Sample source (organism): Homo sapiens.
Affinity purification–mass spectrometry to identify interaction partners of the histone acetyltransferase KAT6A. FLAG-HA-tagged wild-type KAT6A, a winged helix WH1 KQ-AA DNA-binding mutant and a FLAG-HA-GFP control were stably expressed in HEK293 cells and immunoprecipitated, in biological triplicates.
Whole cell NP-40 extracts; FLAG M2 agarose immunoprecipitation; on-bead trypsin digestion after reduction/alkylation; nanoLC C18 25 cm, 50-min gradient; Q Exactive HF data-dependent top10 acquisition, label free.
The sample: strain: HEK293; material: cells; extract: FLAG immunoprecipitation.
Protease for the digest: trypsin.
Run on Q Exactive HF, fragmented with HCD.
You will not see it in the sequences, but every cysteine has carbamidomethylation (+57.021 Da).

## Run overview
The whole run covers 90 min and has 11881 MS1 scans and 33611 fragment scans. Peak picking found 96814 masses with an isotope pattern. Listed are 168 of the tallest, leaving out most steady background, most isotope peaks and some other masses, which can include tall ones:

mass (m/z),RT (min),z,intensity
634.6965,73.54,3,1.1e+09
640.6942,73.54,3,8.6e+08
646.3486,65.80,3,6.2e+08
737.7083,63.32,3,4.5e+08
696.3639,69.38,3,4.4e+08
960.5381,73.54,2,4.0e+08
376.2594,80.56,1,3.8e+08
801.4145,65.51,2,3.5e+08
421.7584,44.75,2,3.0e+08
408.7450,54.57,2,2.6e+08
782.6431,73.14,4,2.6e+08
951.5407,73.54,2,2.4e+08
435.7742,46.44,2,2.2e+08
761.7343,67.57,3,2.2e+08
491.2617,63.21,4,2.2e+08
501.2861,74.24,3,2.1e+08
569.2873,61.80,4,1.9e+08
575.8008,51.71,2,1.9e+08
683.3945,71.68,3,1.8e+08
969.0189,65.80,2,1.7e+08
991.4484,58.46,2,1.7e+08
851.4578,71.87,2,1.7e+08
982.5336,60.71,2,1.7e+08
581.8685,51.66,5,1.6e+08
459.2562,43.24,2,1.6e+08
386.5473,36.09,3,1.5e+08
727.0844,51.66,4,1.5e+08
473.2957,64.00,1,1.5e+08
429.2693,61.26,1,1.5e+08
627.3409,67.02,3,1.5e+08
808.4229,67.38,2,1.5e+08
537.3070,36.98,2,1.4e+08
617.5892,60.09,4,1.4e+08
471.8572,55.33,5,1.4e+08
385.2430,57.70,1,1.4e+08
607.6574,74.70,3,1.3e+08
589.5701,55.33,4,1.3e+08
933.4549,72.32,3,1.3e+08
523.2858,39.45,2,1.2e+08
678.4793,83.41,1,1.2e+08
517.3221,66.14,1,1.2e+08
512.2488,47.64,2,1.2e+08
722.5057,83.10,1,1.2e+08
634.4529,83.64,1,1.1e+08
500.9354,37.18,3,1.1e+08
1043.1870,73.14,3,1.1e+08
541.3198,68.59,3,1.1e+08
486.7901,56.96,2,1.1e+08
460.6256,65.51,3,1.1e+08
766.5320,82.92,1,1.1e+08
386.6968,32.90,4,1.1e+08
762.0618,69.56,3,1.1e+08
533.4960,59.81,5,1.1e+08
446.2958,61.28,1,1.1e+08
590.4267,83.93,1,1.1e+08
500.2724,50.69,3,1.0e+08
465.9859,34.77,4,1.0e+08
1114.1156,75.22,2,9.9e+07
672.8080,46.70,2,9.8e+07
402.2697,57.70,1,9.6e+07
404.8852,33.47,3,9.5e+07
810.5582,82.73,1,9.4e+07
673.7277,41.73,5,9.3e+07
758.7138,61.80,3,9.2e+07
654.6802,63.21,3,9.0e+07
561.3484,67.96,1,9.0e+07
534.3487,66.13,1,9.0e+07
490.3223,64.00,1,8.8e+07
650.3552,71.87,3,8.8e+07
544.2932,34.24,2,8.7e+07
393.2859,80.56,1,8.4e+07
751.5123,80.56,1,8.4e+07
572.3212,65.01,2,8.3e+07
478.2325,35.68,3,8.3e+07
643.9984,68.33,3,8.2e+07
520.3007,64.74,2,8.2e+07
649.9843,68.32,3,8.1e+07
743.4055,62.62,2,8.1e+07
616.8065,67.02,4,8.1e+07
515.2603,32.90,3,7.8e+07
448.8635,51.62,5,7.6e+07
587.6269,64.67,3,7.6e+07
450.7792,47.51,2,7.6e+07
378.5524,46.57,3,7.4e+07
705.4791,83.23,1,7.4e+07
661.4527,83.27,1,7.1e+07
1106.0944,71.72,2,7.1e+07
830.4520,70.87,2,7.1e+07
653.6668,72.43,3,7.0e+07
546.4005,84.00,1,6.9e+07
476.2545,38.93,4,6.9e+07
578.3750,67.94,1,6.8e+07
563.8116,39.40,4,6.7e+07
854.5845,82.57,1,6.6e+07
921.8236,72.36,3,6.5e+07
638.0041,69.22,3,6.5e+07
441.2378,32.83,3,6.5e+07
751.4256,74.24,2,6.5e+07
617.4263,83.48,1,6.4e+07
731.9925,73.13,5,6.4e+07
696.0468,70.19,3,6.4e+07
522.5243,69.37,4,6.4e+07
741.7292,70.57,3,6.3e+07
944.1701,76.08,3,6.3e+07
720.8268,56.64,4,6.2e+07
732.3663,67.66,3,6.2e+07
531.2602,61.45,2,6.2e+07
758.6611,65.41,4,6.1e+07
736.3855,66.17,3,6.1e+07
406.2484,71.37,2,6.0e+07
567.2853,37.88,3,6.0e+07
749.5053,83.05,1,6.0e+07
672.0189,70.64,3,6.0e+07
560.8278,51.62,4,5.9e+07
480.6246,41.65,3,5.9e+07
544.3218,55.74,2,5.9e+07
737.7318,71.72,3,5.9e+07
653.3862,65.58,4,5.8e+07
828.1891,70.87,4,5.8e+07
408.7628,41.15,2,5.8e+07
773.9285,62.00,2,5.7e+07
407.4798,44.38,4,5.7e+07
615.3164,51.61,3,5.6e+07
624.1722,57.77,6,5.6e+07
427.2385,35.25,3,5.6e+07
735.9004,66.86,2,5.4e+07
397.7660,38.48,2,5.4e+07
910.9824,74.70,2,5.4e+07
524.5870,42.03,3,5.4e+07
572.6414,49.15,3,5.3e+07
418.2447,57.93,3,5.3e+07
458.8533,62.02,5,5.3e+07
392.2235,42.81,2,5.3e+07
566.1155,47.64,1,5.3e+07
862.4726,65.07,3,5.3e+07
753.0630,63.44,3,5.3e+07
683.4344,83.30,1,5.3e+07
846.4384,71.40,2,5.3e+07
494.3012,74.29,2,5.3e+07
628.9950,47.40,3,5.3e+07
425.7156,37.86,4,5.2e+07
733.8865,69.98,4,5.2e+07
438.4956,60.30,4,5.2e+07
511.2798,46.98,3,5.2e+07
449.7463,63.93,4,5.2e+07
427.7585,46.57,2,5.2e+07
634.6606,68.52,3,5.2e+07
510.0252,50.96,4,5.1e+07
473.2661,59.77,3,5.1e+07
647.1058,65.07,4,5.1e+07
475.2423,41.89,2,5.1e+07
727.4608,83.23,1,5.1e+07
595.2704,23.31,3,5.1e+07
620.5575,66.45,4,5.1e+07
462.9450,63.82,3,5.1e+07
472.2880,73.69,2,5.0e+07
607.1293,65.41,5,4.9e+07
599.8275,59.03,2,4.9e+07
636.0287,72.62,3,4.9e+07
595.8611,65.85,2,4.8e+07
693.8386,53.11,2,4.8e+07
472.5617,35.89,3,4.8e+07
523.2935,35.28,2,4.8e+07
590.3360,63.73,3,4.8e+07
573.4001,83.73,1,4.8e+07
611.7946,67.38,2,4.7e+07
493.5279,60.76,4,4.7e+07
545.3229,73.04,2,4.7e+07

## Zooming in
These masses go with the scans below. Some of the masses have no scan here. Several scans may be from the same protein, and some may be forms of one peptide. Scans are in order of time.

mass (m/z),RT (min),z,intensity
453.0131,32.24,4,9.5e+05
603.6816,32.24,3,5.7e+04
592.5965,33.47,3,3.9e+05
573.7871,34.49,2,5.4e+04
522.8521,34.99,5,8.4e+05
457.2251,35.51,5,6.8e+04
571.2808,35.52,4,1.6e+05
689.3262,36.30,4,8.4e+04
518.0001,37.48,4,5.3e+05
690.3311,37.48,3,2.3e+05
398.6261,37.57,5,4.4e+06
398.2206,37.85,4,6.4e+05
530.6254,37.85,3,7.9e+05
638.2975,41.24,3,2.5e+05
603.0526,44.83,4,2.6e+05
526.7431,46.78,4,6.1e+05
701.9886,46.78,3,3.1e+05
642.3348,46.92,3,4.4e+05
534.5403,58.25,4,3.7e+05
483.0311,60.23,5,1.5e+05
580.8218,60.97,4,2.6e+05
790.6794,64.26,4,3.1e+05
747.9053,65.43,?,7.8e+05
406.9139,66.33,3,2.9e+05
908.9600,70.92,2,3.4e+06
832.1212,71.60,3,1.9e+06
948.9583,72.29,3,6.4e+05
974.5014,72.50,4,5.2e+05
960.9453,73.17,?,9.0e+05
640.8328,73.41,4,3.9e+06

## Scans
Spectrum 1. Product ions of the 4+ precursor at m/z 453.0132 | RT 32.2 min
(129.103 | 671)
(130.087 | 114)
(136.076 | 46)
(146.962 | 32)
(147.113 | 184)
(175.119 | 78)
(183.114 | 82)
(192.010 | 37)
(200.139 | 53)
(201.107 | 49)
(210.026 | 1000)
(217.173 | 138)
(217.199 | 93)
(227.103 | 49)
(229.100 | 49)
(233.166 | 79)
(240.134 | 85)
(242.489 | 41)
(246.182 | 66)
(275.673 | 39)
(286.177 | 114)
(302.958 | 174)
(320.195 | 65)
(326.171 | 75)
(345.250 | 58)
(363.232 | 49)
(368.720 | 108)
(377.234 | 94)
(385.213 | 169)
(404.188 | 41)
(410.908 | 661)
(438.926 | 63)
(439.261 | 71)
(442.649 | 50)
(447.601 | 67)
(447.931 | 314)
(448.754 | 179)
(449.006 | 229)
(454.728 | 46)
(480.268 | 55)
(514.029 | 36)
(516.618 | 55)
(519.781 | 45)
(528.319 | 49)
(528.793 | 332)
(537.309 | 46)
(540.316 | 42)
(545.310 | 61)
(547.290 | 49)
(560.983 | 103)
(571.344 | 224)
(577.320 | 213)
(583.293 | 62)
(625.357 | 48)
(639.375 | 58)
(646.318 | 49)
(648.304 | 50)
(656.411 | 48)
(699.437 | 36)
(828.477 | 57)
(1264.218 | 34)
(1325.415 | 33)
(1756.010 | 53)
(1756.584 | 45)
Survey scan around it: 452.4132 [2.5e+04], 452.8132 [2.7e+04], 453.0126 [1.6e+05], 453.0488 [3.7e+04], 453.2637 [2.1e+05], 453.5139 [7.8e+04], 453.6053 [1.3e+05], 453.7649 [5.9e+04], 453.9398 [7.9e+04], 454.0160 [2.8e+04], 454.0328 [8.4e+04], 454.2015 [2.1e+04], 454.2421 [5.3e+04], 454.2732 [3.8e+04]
Match: KAKKEAPPMEKPEVVK
Certainty: 0.99
Fragment matches:
y1: 147.113
y2: 246.182
y3: 345.250
y5: 571.344
y5++: 286.177
y6: 699.437
y7: 828.477
y8++: 480.268
y9++: 528.793
y10++: 577.320
y10+++: 385.213
y14+++: 537.309
y15+++: 560.983
b2: 200.139
b6: 656.411
b7++: 377.234
y1-H2O: 129.103
y1-NH3: 130.087
y9-H2O++: 519.781
b2-NH3: 183.114
b6-NH3: 639.375
b6-NH3++: 320.195
b7-NH3++: 368.720
b10-NH3++: 547.290
parent-NH3++++: 448.754
PEV internal: 326.171
PPMEK internal: 583.293
parent-NH3++++ iso1: 449.006

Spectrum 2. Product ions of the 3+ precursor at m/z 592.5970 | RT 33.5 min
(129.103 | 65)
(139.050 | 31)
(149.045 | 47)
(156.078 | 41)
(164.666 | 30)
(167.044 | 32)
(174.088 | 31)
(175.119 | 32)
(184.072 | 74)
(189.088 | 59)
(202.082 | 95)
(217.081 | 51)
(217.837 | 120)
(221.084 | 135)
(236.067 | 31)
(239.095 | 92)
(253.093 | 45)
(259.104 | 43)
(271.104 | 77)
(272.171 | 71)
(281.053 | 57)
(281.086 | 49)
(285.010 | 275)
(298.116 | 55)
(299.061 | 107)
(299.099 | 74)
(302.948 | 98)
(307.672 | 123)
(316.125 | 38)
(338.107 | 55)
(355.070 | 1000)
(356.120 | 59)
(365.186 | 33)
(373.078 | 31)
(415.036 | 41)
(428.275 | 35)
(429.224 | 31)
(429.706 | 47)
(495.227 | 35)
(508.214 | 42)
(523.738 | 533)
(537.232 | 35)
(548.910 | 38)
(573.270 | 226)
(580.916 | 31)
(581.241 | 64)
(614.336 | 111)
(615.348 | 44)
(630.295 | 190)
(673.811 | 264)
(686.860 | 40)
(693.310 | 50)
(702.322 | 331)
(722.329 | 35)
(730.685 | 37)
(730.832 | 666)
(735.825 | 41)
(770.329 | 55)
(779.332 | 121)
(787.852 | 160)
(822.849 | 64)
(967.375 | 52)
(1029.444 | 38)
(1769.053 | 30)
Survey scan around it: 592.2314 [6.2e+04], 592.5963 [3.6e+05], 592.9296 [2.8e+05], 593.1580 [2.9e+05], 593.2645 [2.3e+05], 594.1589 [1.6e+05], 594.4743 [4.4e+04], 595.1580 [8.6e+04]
Match: GGSNGGSNVGMEDGERPR
Certainty: 0.99
Fragment matches:
y1: 175.119
y2: 272.171
y3: 428.275
y5: 614.336
y5++: 307.672
y6++: 365.186
y7++: 429.706
y8++: 495.227
y9++: 523.738
y10++: 573.270
y11++: 630.295
y12++: 673.811
y13++: 702.322
y14++: 730.832
y15++: 787.852
b3: 202.082
b4: 316.125
y9-NH3: 1029.444
y13-H2O++: 693.310
y16-NH3++: 822.849
b3-H2O: 184.072
b4-H2O: 298.116
b4-NH3: 299.099
b5-NH3: 356.120
a3: 174.088
GSN internal: 259.104

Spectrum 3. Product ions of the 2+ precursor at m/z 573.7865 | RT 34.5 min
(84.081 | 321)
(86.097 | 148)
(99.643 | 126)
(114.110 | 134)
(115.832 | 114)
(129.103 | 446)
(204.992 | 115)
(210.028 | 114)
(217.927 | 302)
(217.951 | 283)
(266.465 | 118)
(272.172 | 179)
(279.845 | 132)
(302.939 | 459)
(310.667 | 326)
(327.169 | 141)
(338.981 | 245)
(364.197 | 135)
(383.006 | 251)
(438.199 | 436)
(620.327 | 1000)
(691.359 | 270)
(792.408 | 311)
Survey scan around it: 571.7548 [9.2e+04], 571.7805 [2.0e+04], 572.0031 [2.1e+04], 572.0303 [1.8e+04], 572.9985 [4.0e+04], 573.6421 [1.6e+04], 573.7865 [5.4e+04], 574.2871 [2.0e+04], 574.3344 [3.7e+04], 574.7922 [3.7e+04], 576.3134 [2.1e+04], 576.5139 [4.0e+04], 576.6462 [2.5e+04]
Match: [Gln->pyro-Glu]-QGSVTAPGGHPR
Certainty: 0.90
Fragment matches:
y2: 272.172
y6: 620.327
y6++: 310.667
y7: 691.359
y8: 792.408
b10++: 438.199

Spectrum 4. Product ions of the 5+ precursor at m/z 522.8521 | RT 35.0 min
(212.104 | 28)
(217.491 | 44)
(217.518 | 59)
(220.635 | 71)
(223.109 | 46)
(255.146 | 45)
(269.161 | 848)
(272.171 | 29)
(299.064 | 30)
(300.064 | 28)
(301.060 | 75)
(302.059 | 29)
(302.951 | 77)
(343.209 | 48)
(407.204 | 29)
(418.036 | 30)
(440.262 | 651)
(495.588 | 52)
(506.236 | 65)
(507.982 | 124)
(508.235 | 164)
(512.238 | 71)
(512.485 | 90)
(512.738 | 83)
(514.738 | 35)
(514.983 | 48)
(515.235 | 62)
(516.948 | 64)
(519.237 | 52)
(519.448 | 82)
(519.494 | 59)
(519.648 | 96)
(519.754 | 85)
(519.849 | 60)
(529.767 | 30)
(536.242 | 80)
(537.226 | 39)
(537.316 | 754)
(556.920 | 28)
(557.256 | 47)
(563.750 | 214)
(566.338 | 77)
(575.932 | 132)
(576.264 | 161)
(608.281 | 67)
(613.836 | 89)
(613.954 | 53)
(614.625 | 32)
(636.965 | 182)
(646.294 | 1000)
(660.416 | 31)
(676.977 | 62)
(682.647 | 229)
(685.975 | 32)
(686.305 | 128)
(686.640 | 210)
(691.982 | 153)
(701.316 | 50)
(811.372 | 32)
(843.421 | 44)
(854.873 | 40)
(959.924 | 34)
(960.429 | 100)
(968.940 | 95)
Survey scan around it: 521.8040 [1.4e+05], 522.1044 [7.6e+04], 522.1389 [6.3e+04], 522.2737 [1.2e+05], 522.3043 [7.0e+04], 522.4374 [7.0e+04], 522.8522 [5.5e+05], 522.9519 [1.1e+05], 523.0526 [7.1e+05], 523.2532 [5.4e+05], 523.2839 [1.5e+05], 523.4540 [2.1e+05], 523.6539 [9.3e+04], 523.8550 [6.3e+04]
Match: SYREFRGDDGRGGGTGGPNHPPAPR
Certainty: 0.99
Fragment matches:
y2: 272.171
y3: 343.209
y4: 440.262
y4++: 220.635
y5: 537.316
y5++: 269.161
y16+++: 495.588
b3: 407.204
b4: 536.242
b8++: 506.236
b9++: 563.750
b16+++: 556.920
b17+++: 575.932
b18+++: 608.281
b19++: 968.940
b19+++: 646.294
b20+++: 691.982
y2-NH3: 255.146
b17-NH3++: 854.873
b19-H2O++: 959.924
b19-NH3++: 960.429
a2: 223.109
parent-NH3^5: 519.448
PN internal: 212.104
parent-NH3^5 iso1: 519.648
parent-NH3^5 iso2: 519.849
b16+++ iso1: 557.256
b17+++ iso1: 576.264

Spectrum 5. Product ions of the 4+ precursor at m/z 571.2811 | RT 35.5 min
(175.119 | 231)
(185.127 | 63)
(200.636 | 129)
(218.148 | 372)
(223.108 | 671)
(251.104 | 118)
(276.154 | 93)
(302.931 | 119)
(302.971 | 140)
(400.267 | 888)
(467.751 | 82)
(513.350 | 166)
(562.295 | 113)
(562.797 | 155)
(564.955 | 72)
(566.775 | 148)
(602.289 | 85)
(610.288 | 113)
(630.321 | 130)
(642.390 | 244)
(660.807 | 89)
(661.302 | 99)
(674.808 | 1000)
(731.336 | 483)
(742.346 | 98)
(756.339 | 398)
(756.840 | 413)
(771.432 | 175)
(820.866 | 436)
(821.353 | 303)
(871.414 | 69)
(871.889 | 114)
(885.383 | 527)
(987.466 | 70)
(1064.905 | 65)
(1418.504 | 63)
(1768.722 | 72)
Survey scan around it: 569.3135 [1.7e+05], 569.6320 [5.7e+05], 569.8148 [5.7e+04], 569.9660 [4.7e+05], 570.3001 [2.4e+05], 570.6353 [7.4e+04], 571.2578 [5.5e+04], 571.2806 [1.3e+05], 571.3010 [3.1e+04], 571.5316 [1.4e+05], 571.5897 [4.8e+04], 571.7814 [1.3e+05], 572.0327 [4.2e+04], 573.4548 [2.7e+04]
Match: GRTASETRSEGSEYEEIPKR
Certainty: 0.90
Fragment matches:
y1: 175.119
y3: 400.267
y3++: 200.636
y4: 513.350
y5: 642.390
y6: 771.432
y7++: 467.751
b6: 602.289
b11++: 566.775
b12++: 610.288
b13++: 674.808
b14++: 756.339
b15++: 820.866
b16++: 885.383
b14++ iso1: 756.840

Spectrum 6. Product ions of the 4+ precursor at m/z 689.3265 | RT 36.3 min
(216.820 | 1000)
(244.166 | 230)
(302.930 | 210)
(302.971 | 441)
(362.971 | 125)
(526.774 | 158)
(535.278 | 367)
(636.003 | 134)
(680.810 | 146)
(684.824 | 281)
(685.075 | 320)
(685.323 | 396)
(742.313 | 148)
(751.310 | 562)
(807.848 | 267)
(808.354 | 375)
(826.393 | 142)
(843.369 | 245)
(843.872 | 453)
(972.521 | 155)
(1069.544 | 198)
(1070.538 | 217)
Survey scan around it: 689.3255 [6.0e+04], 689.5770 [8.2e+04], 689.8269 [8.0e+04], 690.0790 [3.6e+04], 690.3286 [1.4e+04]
Match: QRGSETGSETHESDLAPSDKEAPTPK
Certainty: 0.60
Fragment matches:
y2: 244.166
y10: 1069.544
y10++: 535.278
b14++: 751.310
b15++: 807.848
b16++: 843.369
b14-H2O++: 742.313
parent-H2O++++: 684.824
parent-NH3++++: 685.075
parent-NH3++++ iso1: 685.323
b15++ iso1: 808.354
b16++ iso1: 843.872
y10 iso1: 1070.538

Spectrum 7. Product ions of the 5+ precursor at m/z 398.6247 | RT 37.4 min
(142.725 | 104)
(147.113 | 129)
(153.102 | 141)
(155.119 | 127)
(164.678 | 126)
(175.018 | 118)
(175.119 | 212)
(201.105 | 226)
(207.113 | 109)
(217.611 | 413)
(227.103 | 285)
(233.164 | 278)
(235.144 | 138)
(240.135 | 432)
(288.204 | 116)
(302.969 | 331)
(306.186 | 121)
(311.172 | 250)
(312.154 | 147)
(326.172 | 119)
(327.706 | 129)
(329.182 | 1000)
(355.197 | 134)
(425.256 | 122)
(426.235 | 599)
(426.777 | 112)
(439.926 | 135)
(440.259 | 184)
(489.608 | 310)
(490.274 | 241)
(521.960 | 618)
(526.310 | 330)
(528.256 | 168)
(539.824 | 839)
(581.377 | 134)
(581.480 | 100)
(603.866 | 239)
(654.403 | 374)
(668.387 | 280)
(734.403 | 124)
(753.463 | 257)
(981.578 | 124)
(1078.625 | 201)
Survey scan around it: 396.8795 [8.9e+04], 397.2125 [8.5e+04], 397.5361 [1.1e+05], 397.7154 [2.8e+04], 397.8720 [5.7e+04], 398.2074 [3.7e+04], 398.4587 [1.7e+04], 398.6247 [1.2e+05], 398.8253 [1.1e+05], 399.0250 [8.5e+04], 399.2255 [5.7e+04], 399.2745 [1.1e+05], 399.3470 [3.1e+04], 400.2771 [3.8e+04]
Match: KEAPPMEKPEVVKTHLR
Certainty: 0.99
Fragment matches:
y1: 175.119
y2: 288.204
y3: 425.256
y4: 526.310
y5: 654.403
y5++: 327.706
y6: 753.463
y7++: 426.777
y8: 981.578
y9: 1078.625
y9++: 539.824
y10++: 603.866
y11++: 668.387
y12+++: 489.608
y13+++: 521.960
b3: 329.182
b4: 426.235
b2-H2O: 240.135
b3-H2O: 311.172
b3-NH3: 312.154
PE internal: 227.103
PEV internal: 326.172
EKP internal: 355.197

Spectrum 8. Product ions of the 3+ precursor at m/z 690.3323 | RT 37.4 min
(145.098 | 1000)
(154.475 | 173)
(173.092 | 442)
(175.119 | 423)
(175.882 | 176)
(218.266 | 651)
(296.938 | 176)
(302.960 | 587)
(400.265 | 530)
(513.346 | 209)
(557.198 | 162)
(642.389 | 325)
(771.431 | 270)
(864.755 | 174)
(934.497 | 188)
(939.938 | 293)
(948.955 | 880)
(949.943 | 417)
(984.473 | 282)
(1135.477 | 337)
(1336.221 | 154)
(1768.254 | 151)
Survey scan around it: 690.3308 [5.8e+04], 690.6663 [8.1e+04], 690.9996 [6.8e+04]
Relative to scan 5, the neutral mass is about 213.12 Da lighter. Shared peaks include scan 5's y1, y3, y4, y5 and y6.
Match: TASETRSEGSEYEEIPKR
Certainty: 0.90
Fragment matches:
y1: 175.119
y3: 400.265
y4: 513.346
y5: 642.389
y6: 771.431
y7: 934.497
y16++: 948.955
y17++: 984.473
b2: 173.092
b11: 1135.477
y16-H2O++: 939.938
a2: 145.098

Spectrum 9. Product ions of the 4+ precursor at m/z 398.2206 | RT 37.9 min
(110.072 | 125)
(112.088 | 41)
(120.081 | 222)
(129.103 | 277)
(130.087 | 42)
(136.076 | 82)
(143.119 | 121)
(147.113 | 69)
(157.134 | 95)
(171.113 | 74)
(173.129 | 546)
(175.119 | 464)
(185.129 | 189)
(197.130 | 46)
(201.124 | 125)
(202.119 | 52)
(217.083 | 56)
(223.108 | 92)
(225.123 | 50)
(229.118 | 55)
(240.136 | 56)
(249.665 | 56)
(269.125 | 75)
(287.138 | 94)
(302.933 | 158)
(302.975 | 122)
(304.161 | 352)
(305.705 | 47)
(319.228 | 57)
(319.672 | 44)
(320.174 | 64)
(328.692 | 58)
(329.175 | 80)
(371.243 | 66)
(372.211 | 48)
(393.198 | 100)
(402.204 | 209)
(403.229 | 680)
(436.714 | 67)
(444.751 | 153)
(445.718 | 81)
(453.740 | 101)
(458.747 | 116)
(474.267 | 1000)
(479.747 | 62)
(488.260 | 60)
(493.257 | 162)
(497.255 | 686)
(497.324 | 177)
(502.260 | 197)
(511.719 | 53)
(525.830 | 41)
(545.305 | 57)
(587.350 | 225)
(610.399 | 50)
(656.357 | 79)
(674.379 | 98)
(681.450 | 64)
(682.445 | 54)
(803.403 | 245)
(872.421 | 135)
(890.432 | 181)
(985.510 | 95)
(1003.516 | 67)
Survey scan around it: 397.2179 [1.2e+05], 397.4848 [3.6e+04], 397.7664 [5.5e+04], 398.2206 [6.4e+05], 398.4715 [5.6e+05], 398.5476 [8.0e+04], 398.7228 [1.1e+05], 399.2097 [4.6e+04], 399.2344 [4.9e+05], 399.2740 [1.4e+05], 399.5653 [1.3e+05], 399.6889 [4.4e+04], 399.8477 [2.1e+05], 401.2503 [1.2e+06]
Match: RKQSSSEISLAVER
Certainty: 0.99
Fragment matches:
y1: 175.119
y2: 304.161
y3: 403.229
y3++: 202.119
y4: 474.267
y5: 587.350
y6: 674.379
b7: 803.403
b7++: 402.204
b8++: 458.747
b9: 1003.516
b9++: 502.260
y2-NH3: 287.138
y6-H2O++: 328.692
b7-H2O++: 393.198
b9-H2O: 985.510
b9-H2O++: 493.257
AV-CO internal: 143.119
LA-CO internal: 157.134
AV internal: 171.113
IS-CO internal: 173.129
LA internal: 185.129
IS internal: 201.124
SE internal: 217.083
VE internal: 229.118
immonium R-NH3: 112.088

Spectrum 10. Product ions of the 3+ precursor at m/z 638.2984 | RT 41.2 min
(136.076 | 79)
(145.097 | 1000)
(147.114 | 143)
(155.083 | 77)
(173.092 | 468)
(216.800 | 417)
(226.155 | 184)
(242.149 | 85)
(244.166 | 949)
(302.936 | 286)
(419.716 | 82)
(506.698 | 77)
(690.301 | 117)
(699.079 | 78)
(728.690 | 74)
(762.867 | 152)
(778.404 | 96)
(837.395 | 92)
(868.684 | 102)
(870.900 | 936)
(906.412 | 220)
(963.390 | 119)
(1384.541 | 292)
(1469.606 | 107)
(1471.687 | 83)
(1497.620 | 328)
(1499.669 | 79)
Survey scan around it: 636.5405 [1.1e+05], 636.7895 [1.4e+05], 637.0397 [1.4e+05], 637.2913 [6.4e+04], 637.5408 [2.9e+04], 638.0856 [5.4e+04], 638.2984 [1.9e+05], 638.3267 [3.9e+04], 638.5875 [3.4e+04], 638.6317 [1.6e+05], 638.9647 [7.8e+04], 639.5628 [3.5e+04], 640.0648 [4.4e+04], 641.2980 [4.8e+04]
Against scan 8, this peptide measures about 156.10 Da lighter. Shared peaks include that scan's b2. Moved by the same mass, divided by the ion's charge: scan 8's y3 to 244.166 (y2 here), y7 to 778.404 (y6 here), y16++ to 870.900 (y15++ here), y17++ to 906.412 (y16++ here).
Match: TASETRSEGSEYEEIPK
Certainty: 0.90
Fragment matches:
y1: 147.114
y2: 244.166
y6: 778.404
y13++: 762.867
y15++: 870.900
y16++: 906.412
b2: 173.092
y2-H2O: 226.155
b2-H2O: 155.083
a2: 145.097
immonium Y: 136.076

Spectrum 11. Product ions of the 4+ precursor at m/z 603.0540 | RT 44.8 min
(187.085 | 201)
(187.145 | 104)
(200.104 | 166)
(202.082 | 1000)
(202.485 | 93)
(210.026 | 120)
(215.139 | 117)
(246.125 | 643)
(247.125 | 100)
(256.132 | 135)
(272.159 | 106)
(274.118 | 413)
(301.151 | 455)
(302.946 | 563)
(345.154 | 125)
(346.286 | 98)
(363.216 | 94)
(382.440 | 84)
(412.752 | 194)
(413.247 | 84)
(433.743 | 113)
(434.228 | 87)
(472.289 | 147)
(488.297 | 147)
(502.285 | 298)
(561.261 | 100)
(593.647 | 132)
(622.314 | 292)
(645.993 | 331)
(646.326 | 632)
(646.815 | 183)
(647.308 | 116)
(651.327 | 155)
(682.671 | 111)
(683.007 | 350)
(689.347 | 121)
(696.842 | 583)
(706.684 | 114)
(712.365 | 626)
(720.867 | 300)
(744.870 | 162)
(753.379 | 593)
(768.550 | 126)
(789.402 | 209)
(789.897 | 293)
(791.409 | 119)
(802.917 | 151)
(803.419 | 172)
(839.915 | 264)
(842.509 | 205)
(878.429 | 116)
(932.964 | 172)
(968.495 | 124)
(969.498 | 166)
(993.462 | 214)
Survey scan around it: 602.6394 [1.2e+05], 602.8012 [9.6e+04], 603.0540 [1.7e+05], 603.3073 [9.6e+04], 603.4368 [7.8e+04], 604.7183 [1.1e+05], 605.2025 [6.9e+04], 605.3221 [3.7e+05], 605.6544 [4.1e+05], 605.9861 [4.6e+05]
Match: SWAQASVTHGAHGDGGRASSLLSR with an M+1 precursor
Certainty: 0.90
Fragment matches:
y10++: 502.285
y15++: 720.867
y16++: 789.402
y17++: 839.915
y19++: 932.964
y19+++: 622.314
y20++: 968.495
y20+++: 645.993
y22+++: 712.365
b2: 274.118
b3: 345.154
a2: 246.125
y20+++ iso1: 646.326
y16++ iso1: 789.897

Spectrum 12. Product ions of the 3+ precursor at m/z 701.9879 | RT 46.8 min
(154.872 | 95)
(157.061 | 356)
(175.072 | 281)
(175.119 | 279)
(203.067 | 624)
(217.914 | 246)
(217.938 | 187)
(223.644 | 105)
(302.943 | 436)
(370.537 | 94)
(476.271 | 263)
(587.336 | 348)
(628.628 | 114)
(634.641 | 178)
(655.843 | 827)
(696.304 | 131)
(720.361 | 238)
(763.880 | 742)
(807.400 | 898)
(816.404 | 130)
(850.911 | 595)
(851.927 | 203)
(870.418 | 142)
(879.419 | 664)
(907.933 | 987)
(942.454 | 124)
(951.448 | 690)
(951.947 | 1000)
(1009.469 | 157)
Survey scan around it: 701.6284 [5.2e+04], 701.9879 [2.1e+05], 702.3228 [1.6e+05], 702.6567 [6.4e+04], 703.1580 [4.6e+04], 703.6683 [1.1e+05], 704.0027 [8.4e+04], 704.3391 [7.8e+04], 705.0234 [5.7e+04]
Match: SDSGGSSSEPFDRHAPAMLR
Certainty: 0.99
Fragment matches:
y1: 175.119
y5: 587.336
y8++: 476.271
y11++: 655.843
y12++: 720.361
y13++: 763.880
y14++: 807.400
y15++: 850.911
y16++: 879.419
y17++: 907.933
y18++: 951.448
b2: 203.067
y16-H2O++: 870.418
y18-H2O++: 942.454
a2: 175.072
parent-NH3+++: 696.304
y18++ iso1: 951.947

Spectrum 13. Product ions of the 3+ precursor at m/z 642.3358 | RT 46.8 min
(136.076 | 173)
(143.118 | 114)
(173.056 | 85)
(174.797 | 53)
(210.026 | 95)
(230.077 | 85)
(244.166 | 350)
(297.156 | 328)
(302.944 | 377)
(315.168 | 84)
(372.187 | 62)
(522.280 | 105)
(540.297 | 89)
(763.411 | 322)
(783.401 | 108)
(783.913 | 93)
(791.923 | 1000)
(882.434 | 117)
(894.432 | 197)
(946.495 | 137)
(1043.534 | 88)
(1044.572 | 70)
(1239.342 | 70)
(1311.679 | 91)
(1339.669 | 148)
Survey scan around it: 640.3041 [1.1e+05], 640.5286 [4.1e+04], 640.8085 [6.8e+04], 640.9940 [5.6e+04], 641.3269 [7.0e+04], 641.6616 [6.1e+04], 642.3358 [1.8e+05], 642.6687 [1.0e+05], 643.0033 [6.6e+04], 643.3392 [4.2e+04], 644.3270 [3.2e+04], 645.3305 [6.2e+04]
Match: GDGIGPTRQPPSQGLGYPK
Certainty: 0.90
Fragment matches:
y2: 244.166
y9: 946.495
y10++: 522.280
y14++: 763.411
y15++: 791.923
b2: 173.056
b3: 230.077
y15-NH3++: 783.401
immonium Y: 136.076

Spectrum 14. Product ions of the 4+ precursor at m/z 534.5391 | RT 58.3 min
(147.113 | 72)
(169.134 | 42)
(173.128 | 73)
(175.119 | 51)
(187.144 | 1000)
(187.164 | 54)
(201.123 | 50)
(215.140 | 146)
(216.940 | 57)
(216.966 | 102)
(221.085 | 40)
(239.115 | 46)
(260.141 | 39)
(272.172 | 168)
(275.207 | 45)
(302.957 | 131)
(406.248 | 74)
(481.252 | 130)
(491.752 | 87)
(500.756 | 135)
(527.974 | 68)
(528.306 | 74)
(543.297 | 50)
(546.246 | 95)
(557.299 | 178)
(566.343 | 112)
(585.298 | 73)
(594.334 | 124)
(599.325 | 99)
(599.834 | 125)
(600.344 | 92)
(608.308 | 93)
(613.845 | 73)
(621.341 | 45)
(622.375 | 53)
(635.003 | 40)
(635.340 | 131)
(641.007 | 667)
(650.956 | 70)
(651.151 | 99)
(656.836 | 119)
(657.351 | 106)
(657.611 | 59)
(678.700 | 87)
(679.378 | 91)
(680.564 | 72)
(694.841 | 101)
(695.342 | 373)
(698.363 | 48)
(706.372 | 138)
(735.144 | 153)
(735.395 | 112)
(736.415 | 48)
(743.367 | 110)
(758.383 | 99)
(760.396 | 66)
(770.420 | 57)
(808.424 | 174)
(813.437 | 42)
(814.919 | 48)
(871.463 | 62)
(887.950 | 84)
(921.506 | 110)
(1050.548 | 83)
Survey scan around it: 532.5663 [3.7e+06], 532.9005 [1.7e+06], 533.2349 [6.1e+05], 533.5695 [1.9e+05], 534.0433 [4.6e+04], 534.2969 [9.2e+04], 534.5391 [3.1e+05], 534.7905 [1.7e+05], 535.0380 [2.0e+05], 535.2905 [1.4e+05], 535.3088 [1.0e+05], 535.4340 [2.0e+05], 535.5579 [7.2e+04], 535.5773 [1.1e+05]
Match: TLADRLEGTKELLSSDMKK
Certainty: 0.99
Fragment matches:
y1: 147.113
y2: 275.207
y3: 406.248
y5: 608.308
y6: 695.342
y7: 808.424
y8: 921.506
y9: 1050.548
y17+++: 641.007
y18+++: 678.700
b2: 215.140
b5: 557.299
b10++: 543.297
a2: 187.144
LS-CO internal: 173.128
LS internal: 201.123
MK internal: 260.141

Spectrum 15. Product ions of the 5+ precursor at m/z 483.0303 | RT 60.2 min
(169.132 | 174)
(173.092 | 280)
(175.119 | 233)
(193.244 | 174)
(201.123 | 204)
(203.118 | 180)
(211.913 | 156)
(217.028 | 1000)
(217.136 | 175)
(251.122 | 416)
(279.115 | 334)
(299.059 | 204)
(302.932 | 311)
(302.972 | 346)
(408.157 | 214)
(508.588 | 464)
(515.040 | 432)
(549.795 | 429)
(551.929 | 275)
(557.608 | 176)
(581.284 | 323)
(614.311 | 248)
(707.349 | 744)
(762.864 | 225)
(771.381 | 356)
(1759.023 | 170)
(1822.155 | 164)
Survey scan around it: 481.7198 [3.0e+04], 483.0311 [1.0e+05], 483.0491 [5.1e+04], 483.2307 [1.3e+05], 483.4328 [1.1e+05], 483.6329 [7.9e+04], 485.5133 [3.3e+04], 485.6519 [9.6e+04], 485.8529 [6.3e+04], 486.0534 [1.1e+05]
Match: FMEYVAEQWEMHRLEKER
Certainty: 0.99
Fragment matches:
y1: 175.119
y8++: 549.795
y9++: 614.311
y10++: 707.349
y11++: 771.381
y12+++: 557.608
y13+++: 581.284
b2: 279.115
b3: 408.157
y11-NH3++: 762.864
a2: 251.122

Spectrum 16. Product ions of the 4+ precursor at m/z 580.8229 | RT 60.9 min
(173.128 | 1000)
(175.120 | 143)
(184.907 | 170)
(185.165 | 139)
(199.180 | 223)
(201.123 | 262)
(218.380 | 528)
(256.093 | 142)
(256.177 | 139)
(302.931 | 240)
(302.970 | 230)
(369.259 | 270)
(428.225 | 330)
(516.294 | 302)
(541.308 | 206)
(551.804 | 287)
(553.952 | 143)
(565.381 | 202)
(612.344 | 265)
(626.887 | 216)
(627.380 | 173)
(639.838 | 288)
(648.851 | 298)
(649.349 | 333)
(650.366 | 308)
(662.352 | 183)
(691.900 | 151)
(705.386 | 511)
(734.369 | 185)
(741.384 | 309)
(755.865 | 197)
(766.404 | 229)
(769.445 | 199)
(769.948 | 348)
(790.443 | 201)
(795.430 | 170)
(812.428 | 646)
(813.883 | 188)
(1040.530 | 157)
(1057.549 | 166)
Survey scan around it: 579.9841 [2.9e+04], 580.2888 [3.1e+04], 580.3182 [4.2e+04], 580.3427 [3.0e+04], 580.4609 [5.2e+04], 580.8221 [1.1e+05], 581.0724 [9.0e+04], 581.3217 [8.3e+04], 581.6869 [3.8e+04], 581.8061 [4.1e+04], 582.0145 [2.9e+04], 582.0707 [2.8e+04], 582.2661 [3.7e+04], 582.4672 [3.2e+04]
Match: VRLPVDDSTGKQLVAEAIHSGK
Certainty: 0.99
Fragment matches:
y4: 428.225
y5: 541.308
y6: 612.344
y7: 741.384
y8: 812.428
b2: 256.177
b3: 369.259
b5: 565.381
b7: 795.430
b10: 1040.530
b12++: 648.851
b13++: 705.386
b15++: 790.443
b12-H2O++: 639.838
b12++ iso1: 649.349

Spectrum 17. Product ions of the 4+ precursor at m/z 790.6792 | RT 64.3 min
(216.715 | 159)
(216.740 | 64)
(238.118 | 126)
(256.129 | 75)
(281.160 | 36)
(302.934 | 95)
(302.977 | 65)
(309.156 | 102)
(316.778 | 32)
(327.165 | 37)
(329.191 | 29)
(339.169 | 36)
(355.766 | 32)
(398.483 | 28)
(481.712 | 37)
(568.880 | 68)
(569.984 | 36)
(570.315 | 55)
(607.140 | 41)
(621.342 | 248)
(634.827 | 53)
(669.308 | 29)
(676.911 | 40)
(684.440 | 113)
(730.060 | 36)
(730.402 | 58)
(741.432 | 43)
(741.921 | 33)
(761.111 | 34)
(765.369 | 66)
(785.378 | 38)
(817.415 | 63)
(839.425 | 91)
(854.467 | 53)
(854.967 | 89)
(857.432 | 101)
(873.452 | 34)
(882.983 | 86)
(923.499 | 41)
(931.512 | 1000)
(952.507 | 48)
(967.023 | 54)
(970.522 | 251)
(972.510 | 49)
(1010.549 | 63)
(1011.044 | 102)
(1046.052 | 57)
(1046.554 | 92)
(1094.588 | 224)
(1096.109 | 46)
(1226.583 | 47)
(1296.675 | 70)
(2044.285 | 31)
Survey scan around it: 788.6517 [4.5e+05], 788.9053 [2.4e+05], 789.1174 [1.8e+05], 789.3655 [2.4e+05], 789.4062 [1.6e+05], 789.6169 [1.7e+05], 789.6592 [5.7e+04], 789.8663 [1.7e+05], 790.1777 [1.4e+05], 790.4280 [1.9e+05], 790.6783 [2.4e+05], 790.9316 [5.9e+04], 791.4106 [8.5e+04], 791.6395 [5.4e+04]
Match: GSEGKPSLTLPASAPGPEEALTTVTVAPAPRR with an M+2 precursor
Certainty: 0.90
Fragment matches:
y13++: 676.911
y14++: 741.432
y16++: 854.467
y16+++: 569.984
y17++: 882.983
y18++: 931.512
y18+++: 621.342
y19++: 967.023
y20++: 1010.549
y22++: 1094.588
y22+++: 730.060
b9: 857.432
b10: 970.522
b14: 1296.675
b9-H2O: 839.425
b10-H2O: 952.507
PAS-H2O internal: 238.118
PAS internal: 256.129
PASA internal: 327.165
y16+++ iso1: 570.315
y16++ iso1: 854.967
y20++ iso1: 1011.044

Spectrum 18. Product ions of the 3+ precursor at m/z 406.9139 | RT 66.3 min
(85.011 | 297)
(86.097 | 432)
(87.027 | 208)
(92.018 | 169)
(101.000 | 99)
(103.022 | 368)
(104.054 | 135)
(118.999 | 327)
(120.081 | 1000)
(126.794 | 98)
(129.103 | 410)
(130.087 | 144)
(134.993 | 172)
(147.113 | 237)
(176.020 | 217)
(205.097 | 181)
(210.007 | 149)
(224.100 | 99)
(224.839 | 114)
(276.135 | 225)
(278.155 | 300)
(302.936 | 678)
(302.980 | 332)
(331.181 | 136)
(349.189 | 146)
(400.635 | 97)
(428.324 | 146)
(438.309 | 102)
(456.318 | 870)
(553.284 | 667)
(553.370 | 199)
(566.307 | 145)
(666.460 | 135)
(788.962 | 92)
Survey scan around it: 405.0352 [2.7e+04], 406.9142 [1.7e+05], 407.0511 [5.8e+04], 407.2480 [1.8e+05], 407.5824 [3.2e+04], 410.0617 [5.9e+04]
Match: KLTLPLFGAMK
Certainty: 0.99
Fragment matches:
y1: 147.113
y2: 278.155
y3: 349.189
y5: 553.284
b4: 456.318
b5: 553.370
b6: 666.460
y1-H2O: 129.103
y1-NH3: 130.087
y3-H2O: 331.181
b4-H2O: 438.309
a4: 428.324
FG internal: 205.097
FGA internal: 276.135
immonium L/I: 86.097
immonium M: 104.054
immonium F: 120.081

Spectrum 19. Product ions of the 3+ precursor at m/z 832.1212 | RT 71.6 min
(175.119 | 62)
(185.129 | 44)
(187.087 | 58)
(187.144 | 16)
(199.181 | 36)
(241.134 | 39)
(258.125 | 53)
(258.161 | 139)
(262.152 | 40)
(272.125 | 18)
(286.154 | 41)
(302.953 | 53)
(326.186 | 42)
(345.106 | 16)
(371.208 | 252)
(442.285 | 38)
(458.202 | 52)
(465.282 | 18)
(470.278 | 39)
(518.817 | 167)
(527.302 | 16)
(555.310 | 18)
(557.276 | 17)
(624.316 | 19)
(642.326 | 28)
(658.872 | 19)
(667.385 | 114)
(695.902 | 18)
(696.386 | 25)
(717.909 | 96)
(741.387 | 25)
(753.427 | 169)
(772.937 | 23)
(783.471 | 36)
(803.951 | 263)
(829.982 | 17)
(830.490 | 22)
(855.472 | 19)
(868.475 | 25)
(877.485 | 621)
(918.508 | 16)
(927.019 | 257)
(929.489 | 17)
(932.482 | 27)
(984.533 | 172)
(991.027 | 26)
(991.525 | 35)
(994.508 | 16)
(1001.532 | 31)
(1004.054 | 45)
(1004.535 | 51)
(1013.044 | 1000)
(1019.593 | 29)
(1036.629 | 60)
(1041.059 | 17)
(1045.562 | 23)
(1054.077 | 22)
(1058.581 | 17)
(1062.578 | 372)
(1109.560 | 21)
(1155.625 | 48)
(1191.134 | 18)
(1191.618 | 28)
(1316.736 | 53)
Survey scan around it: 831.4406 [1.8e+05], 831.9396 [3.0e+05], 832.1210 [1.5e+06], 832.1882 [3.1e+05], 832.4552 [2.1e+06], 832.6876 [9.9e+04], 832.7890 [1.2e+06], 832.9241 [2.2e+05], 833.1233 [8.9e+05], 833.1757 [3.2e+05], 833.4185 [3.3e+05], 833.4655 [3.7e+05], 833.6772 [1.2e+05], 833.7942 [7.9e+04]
Match: LAWVGDVFTATPAEPRPLTSPLR
Certainty: 0.99
Fragment matches:
y1: 175.119
y7: 783.471
y9: 1036.629
y9++: 518.817
y12++: 667.385
y13++: 717.909
y14++: 753.427
y15++: 803.951
y16++: 877.485
y17++: 927.019
y18++: 984.533
y19++: 1013.044
y20++: 1062.578
y21++: 1155.625
y22++: 1191.134
b2: 185.129
b3: 371.208
b4: 470.278
b5: 527.302
b6: 642.326
y9-NH3: 1019.593
y12-NH3: 1316.736
y12-NH3++: 658.872
y16-H2O++: 868.475
y17-NH3++: 918.508
y19-NH3++: 1004.535
b6-H2O: 624.316
a4: 442.285
AW internal: 258.125
WV-CO internal: 258.161
VGD internal: 272.125
WV internal: 286.154
WVGD internal: 458.202
Looks chimeric with: IITHPNFNGNTLDNDIM[Oxidation]LIKLSSPATLNSR (4+), giving y2 262.152, b4 465.282, y9 932.482, b9 994.508, y10 1045.562

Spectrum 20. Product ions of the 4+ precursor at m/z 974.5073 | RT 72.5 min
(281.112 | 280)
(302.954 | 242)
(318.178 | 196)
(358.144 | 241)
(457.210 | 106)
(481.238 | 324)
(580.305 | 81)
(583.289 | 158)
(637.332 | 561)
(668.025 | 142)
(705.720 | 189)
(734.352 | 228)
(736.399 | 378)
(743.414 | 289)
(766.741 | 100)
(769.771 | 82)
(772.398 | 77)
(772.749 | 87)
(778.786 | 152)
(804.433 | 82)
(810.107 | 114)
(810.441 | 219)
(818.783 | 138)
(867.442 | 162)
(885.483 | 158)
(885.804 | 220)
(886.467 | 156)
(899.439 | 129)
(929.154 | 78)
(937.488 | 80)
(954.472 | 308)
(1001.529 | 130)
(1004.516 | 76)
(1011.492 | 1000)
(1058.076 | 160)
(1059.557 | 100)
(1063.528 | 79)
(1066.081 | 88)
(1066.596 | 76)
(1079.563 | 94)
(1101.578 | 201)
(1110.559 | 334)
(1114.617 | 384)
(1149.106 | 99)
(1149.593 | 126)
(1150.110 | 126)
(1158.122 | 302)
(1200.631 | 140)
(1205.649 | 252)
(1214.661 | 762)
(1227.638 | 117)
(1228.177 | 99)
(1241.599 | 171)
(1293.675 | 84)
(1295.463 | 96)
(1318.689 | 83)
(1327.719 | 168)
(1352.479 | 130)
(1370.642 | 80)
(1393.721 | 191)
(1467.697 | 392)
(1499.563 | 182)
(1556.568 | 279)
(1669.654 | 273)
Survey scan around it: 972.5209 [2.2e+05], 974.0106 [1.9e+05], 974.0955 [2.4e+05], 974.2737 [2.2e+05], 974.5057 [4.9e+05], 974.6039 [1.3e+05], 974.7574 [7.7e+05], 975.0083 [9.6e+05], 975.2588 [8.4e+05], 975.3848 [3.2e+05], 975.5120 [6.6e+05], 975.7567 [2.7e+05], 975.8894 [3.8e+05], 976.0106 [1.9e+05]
Match: EAPPMEKPEVVKTHLRDMIILPEMVGSMVGVYNGK
Certainty: 0.90
Fragment matches:
y3: 318.178
y4: 481.238
y5: 580.305
y6: 637.332
y7: 736.399
y8: 867.442
y9: 954.472
y10: 1011.492
y11: 1110.559
y12: 1241.599
y13: 1370.642
y14: 1467.697
y14++: 734.352
b19++: 1101.578
b20++: 1158.122
b21++: 1214.661
b21+++: 810.107
b23++: 1327.719
b23+++: 885.483
b24+++: 929.154
b12-NH3: 1318.689
b20-H2O++: 1149.106
b20-NH3++: 1149.593
b21-H2O++: 1205.649
PME internal: 358.144
PEMV internal: 457.210
PPMEK internal: 583.289
b21+++ iso1: 810.441
Looks chimeric with: KEESEESDDDMGFGLFD (2+), giving y2 281.112, b11 1295.463, b12 1352.479, b14 1556.568, b15 1669.654

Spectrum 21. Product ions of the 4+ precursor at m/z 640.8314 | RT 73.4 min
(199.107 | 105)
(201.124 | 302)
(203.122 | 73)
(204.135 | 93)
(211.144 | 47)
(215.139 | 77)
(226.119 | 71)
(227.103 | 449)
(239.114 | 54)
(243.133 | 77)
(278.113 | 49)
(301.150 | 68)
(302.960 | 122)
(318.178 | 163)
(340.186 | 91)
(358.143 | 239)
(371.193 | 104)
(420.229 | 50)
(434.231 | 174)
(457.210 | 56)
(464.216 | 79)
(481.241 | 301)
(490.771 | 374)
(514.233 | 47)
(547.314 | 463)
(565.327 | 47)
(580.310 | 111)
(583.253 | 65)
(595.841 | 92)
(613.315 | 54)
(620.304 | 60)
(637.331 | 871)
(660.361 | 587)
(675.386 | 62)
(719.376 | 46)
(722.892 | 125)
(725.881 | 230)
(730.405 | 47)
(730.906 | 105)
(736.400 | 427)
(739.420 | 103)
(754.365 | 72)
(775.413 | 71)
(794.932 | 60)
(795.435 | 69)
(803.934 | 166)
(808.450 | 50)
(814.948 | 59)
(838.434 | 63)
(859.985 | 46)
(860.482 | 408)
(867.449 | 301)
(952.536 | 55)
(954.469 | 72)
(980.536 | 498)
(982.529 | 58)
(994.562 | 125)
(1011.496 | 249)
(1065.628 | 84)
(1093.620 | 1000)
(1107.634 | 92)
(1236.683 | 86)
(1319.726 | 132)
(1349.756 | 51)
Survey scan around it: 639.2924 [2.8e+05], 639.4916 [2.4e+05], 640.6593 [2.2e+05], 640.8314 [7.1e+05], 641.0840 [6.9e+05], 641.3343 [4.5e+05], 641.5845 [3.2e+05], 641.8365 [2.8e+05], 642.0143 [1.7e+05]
Compared with scan 20, this peptide measures about 1334.70 Da lighter. Recurring here: scan 20's y3, y4, y5, y6, y7, y9 and y10. Moved by the same mass, divided by the ion's charge: that scan's b19++ to 434.231 (b7++ here), b20++ to 490.771 (b8++ here), b21++ to 547.314 (b9++ here), b23++ to 660.361 (b11++ here).
Match: THLRDMIILPEMVGSMVGVYNGK
Certainty: 0.99
Fragment matches:
y2: 204.135
y3: 318.178
y4: 481.241
y5: 580.310
y6: 637.331
y7: 736.400
y9: 954.469
y10: 1011.496
b2: 239.114
b6: 754.365
b7: 867.449
b7++: 434.231
b8: 980.536
b8++: 490.771
b9: 1093.620
b9++: 547.314
b10++: 595.841
b11: 1319.726
b11++: 660.361
b12++: 725.881
b13++: 775.413
b14++: 803.934
y3-NH3: 301.150
y4-NH3: 464.216
y6-NH3: 620.304
y7-NH3: 719.376
b15-H2O++: 838.434
a8: 952.536
a9: 1065.628
PE-CO internal: 199.107
LP internal: 211.144
PE internal: 227.103
YN internal: 278.113
LPE internal: 340.186
PEM internal: 358.143
PEMV internal: 457.210
PEMVG internal: 514.233

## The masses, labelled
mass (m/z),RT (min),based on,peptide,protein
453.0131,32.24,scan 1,KAKKEAPPMEKPEVVK,RPS15
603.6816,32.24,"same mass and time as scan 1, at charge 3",KAKKEAPPMEKPEVVK,RPS15
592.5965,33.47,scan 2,GGSNGGSNVGMEDGERPR,PRRC2A
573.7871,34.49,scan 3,[Gln->pyro-Glu]-QGSVTAPGGHPR,PRRC2A
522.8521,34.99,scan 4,SYREFRGDDGRGGGTGGPNHPPAPR,PRRC2A
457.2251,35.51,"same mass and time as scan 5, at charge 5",GRTASETRSEGSEYEEIPKR,PRRC2A
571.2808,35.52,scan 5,GRTASETRSEGSEYEEIPKR,PRRC2A
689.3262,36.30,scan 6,QRGSETGSETHESDLAPSDKEAPTPK (uncertain),"PRRC2A, if the peptide is right"
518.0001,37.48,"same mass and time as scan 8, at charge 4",TASETRSEGSEYEEIPKR,PRRC2A
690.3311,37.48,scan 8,TASETRSEGSEYEEIPKR,PRRC2A
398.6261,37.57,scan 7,KEAPPMEKPEVVKTHLR,RPS15
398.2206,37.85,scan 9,RKQSSSEISLAVER,PRRC2A
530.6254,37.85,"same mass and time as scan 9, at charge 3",RKQSSSEISLAVER,PRRC2A
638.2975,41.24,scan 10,TASETRSEGSEYEEIPK,PRRC2A
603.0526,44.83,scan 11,SWAQASVTHGAHGDGGRASSLLSR with an M+1 precursor,PRRC2A
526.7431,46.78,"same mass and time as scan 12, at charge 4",SDSGGSSSEPFDRHAPAMLR,PRRC2A
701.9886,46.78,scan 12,SDSGGSSSEPFDRHAPAMLR,PRRC2A
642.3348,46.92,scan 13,GDGIGPTRQPPSQGLGYPK,PRRC2A
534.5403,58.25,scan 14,TLADRLEGTKELLSSDMKK,RIOX2
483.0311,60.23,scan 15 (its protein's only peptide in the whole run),FMEYVAEQWEMHRLEKER,PRC1 (rests on one peptide)
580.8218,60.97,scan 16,VRLPVDDSTGKQLVAEAIHSGK,SLC4A1AP
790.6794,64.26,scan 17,GSEGKPSLTLPASAPGPEEALTTVTVAPAPRR with an M+2 precursor,PRRC2A
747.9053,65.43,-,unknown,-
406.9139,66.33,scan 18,KLTLPLFGAMK,SLC4A1AP
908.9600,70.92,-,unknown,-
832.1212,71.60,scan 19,LAWVGDVFTATPAEPRPLTSPLR,PRRC2A
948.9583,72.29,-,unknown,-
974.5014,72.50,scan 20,EAPPMEKPEVVKTHLRDMIILPEMVGSMVGVYNGK,RPS15
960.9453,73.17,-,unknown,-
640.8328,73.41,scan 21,THLRDMIILPEMVGSMVGVYNGK,RPS15

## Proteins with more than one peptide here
- Scans 1, 7, 20 and 21: 4 peptides of Small ribosomal subunit protein uS19 (RPS15, P62841). These scans cover residues 62-100 of its 145 residues.
- Scans 2, 3, 4, 5, 8, 9, 10, 11, 12, 13, 17 and 19: 12 peptides of Protein PRRC2A (PRRC2A, P48634). These scans cover residues 141-164, 453-466, 620-638, 759-778, 789-811, 1056-1100, 1224-1241, 1270-1301 and 1487-1498 of its 2157 residues. Scan 6 may belong here too.
- Scans 16 and 18: 2 peptides of Kanadaptin (SLC4A1AP, Q9BWU0). These scans cover residues 347-368 and 548-558 of its 742 residues.